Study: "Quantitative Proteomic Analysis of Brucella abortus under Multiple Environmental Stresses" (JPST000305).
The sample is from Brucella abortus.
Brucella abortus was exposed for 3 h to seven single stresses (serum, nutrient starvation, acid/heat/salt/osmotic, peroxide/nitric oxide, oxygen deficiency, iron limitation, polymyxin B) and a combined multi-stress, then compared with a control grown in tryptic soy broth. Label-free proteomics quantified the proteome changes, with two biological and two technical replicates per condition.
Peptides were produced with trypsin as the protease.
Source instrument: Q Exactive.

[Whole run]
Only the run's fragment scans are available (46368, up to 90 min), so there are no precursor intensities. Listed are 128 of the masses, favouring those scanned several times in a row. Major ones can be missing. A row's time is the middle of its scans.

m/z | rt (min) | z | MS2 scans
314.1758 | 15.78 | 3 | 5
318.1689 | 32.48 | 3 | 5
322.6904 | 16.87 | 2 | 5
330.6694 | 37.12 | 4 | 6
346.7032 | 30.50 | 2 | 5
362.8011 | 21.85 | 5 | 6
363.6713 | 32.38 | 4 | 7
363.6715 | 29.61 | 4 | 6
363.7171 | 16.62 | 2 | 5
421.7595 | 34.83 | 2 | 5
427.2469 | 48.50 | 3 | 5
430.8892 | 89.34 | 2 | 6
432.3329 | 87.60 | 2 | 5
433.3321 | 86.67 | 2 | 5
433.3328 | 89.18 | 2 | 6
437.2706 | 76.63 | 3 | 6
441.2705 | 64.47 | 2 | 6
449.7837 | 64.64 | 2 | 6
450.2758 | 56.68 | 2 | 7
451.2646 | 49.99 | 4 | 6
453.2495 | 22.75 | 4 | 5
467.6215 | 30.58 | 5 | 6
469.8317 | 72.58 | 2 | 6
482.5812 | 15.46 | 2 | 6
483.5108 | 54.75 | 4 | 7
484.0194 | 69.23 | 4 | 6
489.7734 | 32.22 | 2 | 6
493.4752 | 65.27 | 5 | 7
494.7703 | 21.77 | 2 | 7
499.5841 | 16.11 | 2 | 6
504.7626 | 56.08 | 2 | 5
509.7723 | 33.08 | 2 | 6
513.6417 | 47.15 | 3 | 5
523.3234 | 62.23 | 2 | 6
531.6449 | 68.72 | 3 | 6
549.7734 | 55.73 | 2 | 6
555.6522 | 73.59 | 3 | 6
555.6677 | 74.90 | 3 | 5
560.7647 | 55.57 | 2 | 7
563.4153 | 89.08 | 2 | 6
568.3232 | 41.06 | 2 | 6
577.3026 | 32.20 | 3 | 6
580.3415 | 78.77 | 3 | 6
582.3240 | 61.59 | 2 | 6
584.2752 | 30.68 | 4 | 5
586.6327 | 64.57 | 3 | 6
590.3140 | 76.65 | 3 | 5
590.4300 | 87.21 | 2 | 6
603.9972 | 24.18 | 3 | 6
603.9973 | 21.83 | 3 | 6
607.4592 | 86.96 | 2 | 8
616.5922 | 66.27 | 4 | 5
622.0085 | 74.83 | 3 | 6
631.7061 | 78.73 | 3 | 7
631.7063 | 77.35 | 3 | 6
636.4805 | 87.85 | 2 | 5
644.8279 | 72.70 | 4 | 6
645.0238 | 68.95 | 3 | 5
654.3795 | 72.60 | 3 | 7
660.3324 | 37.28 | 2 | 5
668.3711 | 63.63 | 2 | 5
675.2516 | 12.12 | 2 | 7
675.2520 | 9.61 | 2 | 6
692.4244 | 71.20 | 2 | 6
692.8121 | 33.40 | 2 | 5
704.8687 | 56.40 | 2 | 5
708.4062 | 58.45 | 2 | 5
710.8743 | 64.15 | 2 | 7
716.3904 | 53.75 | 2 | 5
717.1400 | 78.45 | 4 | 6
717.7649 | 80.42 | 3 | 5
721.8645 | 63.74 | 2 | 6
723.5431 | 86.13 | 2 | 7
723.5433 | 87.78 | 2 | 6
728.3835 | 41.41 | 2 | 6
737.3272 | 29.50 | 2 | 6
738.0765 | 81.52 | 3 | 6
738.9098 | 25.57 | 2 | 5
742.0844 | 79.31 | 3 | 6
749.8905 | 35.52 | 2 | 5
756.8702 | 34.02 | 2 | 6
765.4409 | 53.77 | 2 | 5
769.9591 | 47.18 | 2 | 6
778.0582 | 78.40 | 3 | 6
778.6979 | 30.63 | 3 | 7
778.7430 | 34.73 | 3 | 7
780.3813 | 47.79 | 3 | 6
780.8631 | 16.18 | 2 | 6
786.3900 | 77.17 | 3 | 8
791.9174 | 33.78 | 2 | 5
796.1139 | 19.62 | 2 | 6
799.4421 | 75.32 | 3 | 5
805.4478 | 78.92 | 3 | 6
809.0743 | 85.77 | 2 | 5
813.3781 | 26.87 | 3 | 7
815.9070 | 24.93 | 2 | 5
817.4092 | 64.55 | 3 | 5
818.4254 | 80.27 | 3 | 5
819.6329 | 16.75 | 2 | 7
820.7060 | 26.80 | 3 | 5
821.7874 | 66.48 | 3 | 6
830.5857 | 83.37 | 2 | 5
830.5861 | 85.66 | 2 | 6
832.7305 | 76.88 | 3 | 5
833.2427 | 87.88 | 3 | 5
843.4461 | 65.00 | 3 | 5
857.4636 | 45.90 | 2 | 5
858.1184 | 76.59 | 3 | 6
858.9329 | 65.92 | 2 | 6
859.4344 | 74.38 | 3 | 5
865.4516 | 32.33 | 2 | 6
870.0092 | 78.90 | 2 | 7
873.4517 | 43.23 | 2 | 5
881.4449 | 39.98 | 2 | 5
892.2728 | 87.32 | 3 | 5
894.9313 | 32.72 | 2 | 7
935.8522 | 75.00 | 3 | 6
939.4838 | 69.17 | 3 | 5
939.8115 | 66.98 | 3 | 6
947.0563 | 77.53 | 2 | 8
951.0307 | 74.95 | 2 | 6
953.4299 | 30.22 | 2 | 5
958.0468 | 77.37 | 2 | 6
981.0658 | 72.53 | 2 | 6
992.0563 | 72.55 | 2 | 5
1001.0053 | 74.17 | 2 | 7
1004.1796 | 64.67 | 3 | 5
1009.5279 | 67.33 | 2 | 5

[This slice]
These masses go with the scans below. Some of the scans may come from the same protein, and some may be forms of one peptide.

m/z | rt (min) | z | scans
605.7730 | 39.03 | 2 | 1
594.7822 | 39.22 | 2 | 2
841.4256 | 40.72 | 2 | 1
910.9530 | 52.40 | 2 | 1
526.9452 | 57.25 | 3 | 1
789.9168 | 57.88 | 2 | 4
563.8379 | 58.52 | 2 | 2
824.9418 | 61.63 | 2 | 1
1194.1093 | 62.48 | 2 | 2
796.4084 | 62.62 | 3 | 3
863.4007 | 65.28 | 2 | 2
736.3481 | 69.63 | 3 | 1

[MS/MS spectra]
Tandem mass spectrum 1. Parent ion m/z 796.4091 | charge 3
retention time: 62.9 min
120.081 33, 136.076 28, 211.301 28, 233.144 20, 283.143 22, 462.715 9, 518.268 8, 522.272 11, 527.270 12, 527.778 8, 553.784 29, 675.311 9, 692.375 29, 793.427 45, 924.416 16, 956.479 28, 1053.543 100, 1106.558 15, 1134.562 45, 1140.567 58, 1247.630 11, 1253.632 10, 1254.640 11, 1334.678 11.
Top hit: FYDLNRDPIISPYTGISYPR
P(correct): 0.90
Fragment assignments:
120.081,F immonium
136.076,Y immonium
283.143,a2
462.715,b7++
518.268,y9-H2O++
522.272,y4
527.270,y9++
692.375,y6
793.427,y7
924.416,b7
956.479,y8
1053.543,y9
1106.558,a9
1134.562,b9
1140.567,y10
1247.630,b10
1253.632,y11
1254.640,y11 isotope
1334.678,b11

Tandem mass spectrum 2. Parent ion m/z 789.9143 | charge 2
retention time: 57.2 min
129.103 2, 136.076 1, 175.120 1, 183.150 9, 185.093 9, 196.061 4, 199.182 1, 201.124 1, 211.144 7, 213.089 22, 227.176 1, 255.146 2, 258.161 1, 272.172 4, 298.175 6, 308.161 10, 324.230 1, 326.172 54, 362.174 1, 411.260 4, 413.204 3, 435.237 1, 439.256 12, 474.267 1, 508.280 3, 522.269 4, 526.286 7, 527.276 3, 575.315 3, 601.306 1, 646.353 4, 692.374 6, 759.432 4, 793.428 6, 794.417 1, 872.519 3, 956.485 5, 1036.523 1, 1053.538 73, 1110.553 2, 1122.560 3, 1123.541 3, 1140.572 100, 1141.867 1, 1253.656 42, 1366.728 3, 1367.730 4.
Relative to scan 1, this peptide measures about 808.39 Da lighter. The peaks in common include that scan's y4, y6, y7, y8, y9, y9++, y10 and y11. Shifted by that mass: that scan's b9 to 326.172 (b3 here), b11 to 526.286 (b5 here).
Top hit: DPIISPYTGISYPR
P(correct): 0.99
Fragment assignments:
136.076,Y immonium
175.120,y1
183.150,internal-PI-CO
185.093,a2
199.182,internal-II-CO
201.124,internal-IS
211.144,internal-PI
213.089,b2
227.176,internal-II
255.146,y2-NH3
272.172,y2
298.175,a3
308.161,b3-H2O
324.230,internal-PII
326.172,b3
362.174,internal-PYT
411.260,a4
435.237,y3
439.256,b4
508.280,b5-H2O
522.269,y4
526.286,b5
527.276,y9++
692.374,y6
793.428,y7
956.485,y8
1053.538,y9
1122.560,y10-H2O
1123.541,y10-NH3
1140.572,y10
1253.656,y11
1366.728,y12
1367.730,y12 isotope
Probably mixed in: LKGDSGTIYTC[Carbamidomethyl]DALIIATGAQAK (3+), giving y5 474.267, y6 575.315, y7 646.353, y9 872.519

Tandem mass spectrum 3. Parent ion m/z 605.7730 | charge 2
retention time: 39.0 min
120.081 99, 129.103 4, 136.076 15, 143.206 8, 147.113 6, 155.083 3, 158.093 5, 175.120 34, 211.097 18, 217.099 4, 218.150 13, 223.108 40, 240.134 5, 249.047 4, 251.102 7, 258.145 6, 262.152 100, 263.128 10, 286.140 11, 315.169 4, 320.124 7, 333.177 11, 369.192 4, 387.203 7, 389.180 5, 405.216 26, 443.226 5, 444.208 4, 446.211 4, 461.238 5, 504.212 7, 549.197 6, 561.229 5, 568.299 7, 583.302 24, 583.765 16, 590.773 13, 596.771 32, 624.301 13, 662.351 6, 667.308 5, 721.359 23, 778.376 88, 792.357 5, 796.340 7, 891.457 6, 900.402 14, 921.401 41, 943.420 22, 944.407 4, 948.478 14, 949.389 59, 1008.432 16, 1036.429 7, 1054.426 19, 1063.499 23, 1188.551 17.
Top hit: unknown

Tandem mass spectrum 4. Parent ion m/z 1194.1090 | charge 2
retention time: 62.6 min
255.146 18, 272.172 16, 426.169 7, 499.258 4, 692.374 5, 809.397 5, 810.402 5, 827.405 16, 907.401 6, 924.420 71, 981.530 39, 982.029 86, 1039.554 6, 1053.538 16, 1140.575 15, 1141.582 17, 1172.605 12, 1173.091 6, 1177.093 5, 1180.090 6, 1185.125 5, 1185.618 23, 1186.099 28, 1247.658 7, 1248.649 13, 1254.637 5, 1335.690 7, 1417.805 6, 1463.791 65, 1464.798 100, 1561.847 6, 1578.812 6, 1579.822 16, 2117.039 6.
Same neutral mass as scan 1, at another charge and at about the same time. The peaks in common include that scan's b7, b10, y6, y9 and y10.
Top hit: FYDLNRDPIISPYTGISYPR
P(correct): 0.90
Fragment assignments:
255.146,y2-NH3
272.172,y2
426.169,b3
692.374,y6
809.397,b6
810.402,b6 isotope
907.401,b7-NH3
924.420,b7
981.530,y17++
982.029,y17++ isotope
1053.538,y9
1140.575,y10
1141.582,y10 isotope
1247.658,b10
1463.791,y13
1464.798,y13 isotope
1578.812,y14

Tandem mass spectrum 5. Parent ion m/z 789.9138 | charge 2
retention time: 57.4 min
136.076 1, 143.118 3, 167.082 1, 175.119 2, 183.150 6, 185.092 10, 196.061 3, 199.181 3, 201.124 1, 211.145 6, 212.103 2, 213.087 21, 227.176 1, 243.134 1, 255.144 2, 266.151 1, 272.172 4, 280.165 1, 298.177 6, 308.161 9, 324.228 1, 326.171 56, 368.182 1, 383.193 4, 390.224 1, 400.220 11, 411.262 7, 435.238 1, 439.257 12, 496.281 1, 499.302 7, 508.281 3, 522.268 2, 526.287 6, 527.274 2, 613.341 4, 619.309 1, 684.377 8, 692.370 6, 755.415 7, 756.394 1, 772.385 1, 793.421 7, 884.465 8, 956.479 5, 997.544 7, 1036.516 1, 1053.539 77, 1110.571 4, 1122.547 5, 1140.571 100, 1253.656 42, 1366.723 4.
The same precursor as scan 2 and at about the same time. The peaks in common include that scan's y4, y6, y7, y8, y9, y9++, y10 and y11.
Top hit: DPIISPYTGISYPR
P(correct): 0.99
Fragment assignments:
136.076,Y immonium
175.119,y1
183.150,internal-PI-CO
185.092,a2
199.181,internal-II-CO
201.124,internal-IS
211.145,internal-PI
213.087,b2
227.176,internal-II
255.144,y2-NH3
272.172,y2
298.177,a3
308.161,b3-H2O
324.228,internal-PII
326.171,b3
411.262,a4
435.238,y3
439.257,b4
508.281,b5-H2O
522.268,y4
526.287,b5
527.274,y9++
619.309,internal-PYTGIS
692.370,y6
793.421,y7
956.479,y8
1036.516,y9-NH3
1053.539,y9
1140.571,y10
1253.656,y11

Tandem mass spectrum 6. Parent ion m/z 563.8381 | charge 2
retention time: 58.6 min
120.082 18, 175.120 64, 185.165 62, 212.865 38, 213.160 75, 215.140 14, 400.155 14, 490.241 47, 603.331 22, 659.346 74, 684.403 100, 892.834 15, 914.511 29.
Top hit: VLMVPAELVR
P(correct): 0.90
Fragment assignments:
175.120,y1
185.165,a2
213.160,b2
684.403,y6
914.511,y8

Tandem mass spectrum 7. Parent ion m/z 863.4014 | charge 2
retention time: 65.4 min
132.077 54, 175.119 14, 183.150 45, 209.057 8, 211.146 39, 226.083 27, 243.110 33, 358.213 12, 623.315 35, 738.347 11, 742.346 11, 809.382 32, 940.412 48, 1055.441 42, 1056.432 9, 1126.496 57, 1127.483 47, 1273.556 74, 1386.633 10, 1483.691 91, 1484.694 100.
Top hit: NQPLFADMADATFER
P(correct): 0.99
Fragment assignments:
175.119,y1
183.150,internal-PL-CO
211.146,internal-PL
226.083,b2-NH3
243.110,b2
358.213,internal-PLF
623.315,y5
738.347,y6
742.346,y13++
809.382,y7
940.412,y8
1055.441,y9
1126.496,y10
1273.556,y11
1386.633,y12
1483.691,y13
1484.694,y13 isotope

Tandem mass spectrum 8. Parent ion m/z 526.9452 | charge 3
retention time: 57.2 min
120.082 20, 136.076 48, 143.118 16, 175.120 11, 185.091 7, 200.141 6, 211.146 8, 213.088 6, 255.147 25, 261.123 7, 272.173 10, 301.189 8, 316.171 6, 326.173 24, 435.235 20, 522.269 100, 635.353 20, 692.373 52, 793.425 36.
Same neutral mass as scan 2, at another charge and at about the same time. Recurring here: that scan's b2, b3, y1, y2, y3, y4, y6 and y7.
Top hit: DPIISPYTGISYPR
P(correct): 0.99
Fragment assignments:
136.076,Y immonium
175.120,y1
185.091,a2
211.146,internal-PI
213.088,b2
255.147,y2-NH3
261.123,internal-PY
272.173,y2
326.173,b3
435.235,y3
522.269,y4
635.353,y5
692.373,y6
793.425,y7

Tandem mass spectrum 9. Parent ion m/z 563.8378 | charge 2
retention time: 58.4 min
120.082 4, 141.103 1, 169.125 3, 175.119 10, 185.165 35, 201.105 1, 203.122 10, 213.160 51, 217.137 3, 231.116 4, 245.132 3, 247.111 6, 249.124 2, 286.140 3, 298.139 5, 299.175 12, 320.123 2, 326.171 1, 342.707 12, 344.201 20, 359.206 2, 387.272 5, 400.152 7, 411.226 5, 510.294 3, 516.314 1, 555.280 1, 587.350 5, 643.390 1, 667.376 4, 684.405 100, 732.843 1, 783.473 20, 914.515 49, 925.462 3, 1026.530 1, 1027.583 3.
Same precursor as scan 6 and at about the same time. Shared peaks include scan 6's b2, y1, y6 and y8.
Top hit: VLMVPAELVR
P(correct): 0.99
Fragment assignments:
175.119,y1
185.165,a2
203.122,internal-MV-CO
213.160,b2
217.137,internal-LM-CO
231.116,internal-MV
245.132,internal-LM
298.139,internal-PAE
342.707,y6++
344.201,b3
387.272,y3
411.226,internal-PAEL
510.294,internal-PAELV
516.314,y4
587.350,y5
667.376,y6-NH3
684.405,y6
783.473,y7
914.515,y8

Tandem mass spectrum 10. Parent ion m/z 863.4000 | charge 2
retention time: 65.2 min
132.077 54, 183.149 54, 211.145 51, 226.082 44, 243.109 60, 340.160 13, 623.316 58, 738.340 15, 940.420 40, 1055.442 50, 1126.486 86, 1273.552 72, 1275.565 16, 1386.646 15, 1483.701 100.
Same precursor as scan 7 and at about the same time. Shared peaks include that scan's y5, y6, y8, y9, y10, y11, y12 and y13.
Top hit: NQPLFADMADATFER
P(correct): 0.99
Fragment assignments:
183.149,internal-PL-CO
211.145,internal-PL
226.082,b2-NH3
243.109,b2
340.160,b3
623.316,y5
738.340,y6
940.420,y8
1055.442,y9
1126.486,y10
1273.552,y11
1275.565,b12
1386.646,y12
1483.701,y13

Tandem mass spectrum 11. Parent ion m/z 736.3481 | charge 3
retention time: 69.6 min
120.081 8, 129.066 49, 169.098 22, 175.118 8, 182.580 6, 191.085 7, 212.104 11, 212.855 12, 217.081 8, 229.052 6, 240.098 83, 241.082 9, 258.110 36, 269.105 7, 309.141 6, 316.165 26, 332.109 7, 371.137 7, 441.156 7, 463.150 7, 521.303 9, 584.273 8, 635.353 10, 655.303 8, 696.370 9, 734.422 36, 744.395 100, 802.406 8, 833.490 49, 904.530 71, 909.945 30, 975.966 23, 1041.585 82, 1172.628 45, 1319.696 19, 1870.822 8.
Top hit: EQMSEDPAFMHAVVFELAR
P(correct): 0.99
Fragment assignments:
120.081,F immonium
169.098,internal-PA
175.118,y1
217.081,internal-SE
240.098,b2-H2O
241.082,b2-NH3
258.110,b2
269.105,internal-MH
316.165,internal-PAF
332.109,internal-SED
371.137,b3-H2O
463.150,internal-MSED
521.303,y9++
635.353,y5
655.303,internal-PAFMHA
734.422,y6
744.395,y13++
833.490,y7
904.530,y8
909.945,y16++
1041.585,y9
1172.628,y10
1319.696,y11

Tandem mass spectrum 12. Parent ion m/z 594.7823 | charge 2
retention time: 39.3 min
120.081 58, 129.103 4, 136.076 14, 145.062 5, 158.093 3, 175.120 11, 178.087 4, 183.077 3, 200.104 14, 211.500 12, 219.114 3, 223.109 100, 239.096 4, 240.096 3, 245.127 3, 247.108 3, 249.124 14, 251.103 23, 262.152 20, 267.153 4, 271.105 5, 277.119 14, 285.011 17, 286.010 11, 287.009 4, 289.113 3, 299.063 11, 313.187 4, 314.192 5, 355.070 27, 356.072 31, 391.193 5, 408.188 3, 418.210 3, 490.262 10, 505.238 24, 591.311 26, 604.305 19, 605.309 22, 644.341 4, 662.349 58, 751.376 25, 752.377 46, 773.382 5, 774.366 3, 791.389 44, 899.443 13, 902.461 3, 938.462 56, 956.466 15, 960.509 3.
Top hit: SYFEATVESR
P(correct): 0.99
Fragment assignments:
120.081,F immonium
136.076,Y immonium
158.093,y1-NH3
175.120,y1
223.109,a2
245.127,y2-NH3
249.124,internal-FE-CO
251.103,b2
262.152,y2
277.119,internal-FE
391.193,y3
490.262,y4
591.311,y5
644.341,y6-H2O
662.349,y6
773.382,y7-H2O
774.366,y7-NH3
791.389,y7
938.462,y8

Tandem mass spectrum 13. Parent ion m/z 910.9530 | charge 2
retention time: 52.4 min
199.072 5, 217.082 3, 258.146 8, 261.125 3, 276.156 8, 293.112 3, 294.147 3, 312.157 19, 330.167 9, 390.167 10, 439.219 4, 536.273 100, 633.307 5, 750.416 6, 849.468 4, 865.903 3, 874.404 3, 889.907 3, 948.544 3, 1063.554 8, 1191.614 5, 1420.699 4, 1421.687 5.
Top hit: ESLANDGADVVTIPYEK
P(correct): 0.99
Fragment assignments:
199.072,b2-H2O
217.082,b2
258.146,y2-H2O
261.125,internal-PY
276.156,y2
293.112,internal-YE
312.157,b3-H2O
330.167,b3
390.167,internal-PYE
439.219,y3
536.273,y4
750.416,y6
849.468,y7
948.544,y8
1063.554,y9
1191.614,y11
1420.699,y13

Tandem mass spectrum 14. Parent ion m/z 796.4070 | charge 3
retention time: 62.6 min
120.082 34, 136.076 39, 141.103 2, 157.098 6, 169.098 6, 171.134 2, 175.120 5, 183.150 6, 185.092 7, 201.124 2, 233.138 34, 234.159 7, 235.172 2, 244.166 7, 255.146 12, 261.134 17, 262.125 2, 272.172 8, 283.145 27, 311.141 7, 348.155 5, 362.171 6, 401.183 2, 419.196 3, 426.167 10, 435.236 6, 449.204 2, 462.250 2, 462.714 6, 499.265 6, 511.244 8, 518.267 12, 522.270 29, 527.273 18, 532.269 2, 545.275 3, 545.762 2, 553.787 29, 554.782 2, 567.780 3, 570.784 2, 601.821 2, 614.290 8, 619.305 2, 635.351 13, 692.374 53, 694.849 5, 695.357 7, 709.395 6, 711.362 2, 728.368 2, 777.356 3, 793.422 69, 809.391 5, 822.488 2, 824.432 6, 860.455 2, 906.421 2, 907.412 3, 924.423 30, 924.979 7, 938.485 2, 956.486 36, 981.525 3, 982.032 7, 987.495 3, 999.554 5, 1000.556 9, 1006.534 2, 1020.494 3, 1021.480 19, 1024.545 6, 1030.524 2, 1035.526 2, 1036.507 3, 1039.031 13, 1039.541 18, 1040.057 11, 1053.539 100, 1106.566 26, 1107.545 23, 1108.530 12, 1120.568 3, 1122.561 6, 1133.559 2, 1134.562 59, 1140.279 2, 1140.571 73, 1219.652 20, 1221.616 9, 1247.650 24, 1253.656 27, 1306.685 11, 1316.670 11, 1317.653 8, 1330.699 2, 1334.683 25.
Same neutral mass as scan 4, in a different charge state and at about the same time. Recurring here: scan 4's b6, b7, b10, y2, y6, y9, y10 and y17++.
Top hit: FYDLNRDPIISPYTGISYPR
P(correct): 0.99
Fragment assignments:
120.082,F immonium
136.076,Y immonium
157.098,internal-SP-CO
175.120,y1
185.092,internal-SP
201.124,internal-IS
255.146,y2-NH3
272.172,y2
283.145,a2
311.141,b2
348.155,internal-SPY
362.171,internal-PYT
419.196,internal-PYTG
426.167,b3
435.236,y3
449.204,internal-SPYT
462.714,b7++
499.265,internal-DLNR
511.244,b8++
518.267,y9-H2O++
522.270,y4
527.273,y9++
567.780,b9++
570.784,y10++
635.351,y5
692.374,y6
793.422,y7
809.391,b6
906.421,b7-H2O
924.423,b7
924.979,y16++
938.485,y8-H2O
956.486,y8
981.525,y17++
1021.480,b8
1030.524,y18-NH3++
1035.526,y9-H2O
1036.507,y9-NH3
1039.031,y18++
1039.541,y18++ isotope
1053.539,y9
1106.566,a9
1120.568,y19++
1122.561,y10-H2O
1134.562,b9
1140.571,y10
1219.652,a10
1247.650,b10
1253.656,y11
1306.685,a11
1316.670,b11-H2O
1317.653,b11-NH3
1334.683,b11

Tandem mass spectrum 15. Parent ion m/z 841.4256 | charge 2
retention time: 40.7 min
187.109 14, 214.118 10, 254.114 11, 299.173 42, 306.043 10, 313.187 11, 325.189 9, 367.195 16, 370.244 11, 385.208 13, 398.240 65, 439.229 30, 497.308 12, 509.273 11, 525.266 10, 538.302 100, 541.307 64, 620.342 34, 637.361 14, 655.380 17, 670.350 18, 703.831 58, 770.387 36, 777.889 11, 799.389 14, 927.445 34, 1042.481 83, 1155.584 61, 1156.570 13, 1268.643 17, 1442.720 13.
Top hit: AAPSSLIDQEEPTRPA
P(correct): 0.99
Fragment assignments:
187.109,y2
385.208,internal-PSSL
509.273,b6-H2O
541.307,y5
670.350,y6
770.387,y14++
799.389,y7
927.445,y8
1042.481,y9
1155.584,y10
1268.643,y11
1442.720,y13

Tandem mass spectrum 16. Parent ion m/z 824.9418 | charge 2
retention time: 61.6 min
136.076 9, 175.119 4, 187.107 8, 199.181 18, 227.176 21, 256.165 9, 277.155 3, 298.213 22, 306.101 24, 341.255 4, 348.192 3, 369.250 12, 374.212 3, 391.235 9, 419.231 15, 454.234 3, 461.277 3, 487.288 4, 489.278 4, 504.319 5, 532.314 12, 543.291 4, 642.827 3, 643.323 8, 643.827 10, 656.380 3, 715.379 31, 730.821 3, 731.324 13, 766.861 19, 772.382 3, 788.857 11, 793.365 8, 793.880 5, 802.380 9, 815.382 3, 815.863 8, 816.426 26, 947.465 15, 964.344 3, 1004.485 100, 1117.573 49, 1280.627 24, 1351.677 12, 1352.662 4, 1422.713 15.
Top hit: ILAAYLGMTPENLSR
P(correct): 0.99
Fragment assignments:
136.076,Y immonium
175.119,y1
199.181,a2
227.176,b2
256.165,internal-LAA
277.155,internal-YL
298.213,b3
341.255,a4
348.192,internal-AYL
369.250,b4
419.231,internal-LAAY
454.234,internal-PENL
489.278,y4
504.319,a5
532.314,b5
715.379,y6
816.426,y7
947.465,y8
1004.485,y9
1117.573,y10
1280.627,y11
1351.677,y12
1422.713,y13

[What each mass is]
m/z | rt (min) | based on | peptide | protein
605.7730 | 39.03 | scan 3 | not assigned | -
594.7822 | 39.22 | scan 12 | SYFEATVESR | TIGR02300 family protein (Q57FY9)
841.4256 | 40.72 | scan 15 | AAPSSLIDQEEPTRPA | Cyclic nucleotide-binding protein (Q577B6)
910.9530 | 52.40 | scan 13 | ESLANDGADVVTIPYEK | Cyclic nucleotide-binding protein (Q577B6)
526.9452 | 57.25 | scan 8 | DPIISPYTGISYPR | TIGR02300 family protein (Q57FY9)
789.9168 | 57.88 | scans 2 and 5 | DPIISPYTGISYPR | TIGR02300 family protein (Q57FY9)
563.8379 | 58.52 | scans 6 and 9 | VLMVPAELVR | Cyclic nucleotide-binding protein (Q577B6)
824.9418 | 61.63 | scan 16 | ILAAYLGMTPENLSR | Cyclic nucleotide-binding protein (Q577B6)
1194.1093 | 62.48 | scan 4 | FYDLNRDPIISPYTGISYPR | TIGR02300 family protein (Q57FY9)
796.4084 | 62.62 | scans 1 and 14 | FYDLNRDPIISPYTGISYPR | TIGR02300 family protein (Q57FY9)
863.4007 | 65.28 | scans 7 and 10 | NQPLFADMADATFER | Cyclic nucleotide-binding protein (Q577B6)
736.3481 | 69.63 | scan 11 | EQMSEDPAFMHAVVFELAR | Cyclic nucleotide-binding protein (Q577B6)

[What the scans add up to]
- Scans 1, 2, 4, 5, 8, 12 and 14: 3 peptides of TIGR02300 family protein (BruAb1_0024, Q57FY9). These scans cover residues 19-48 of its 127 residues.
- Scans 6, 7, 9, 10, 11, 13, 15 and 16: 6 peptides of Cyclic nucleotide-binding protein (BruAb2_0880, Q577B6). These scans cover residues 11-25, 104-132, 160-176, 178-192 and 221-236 of its 236 residues.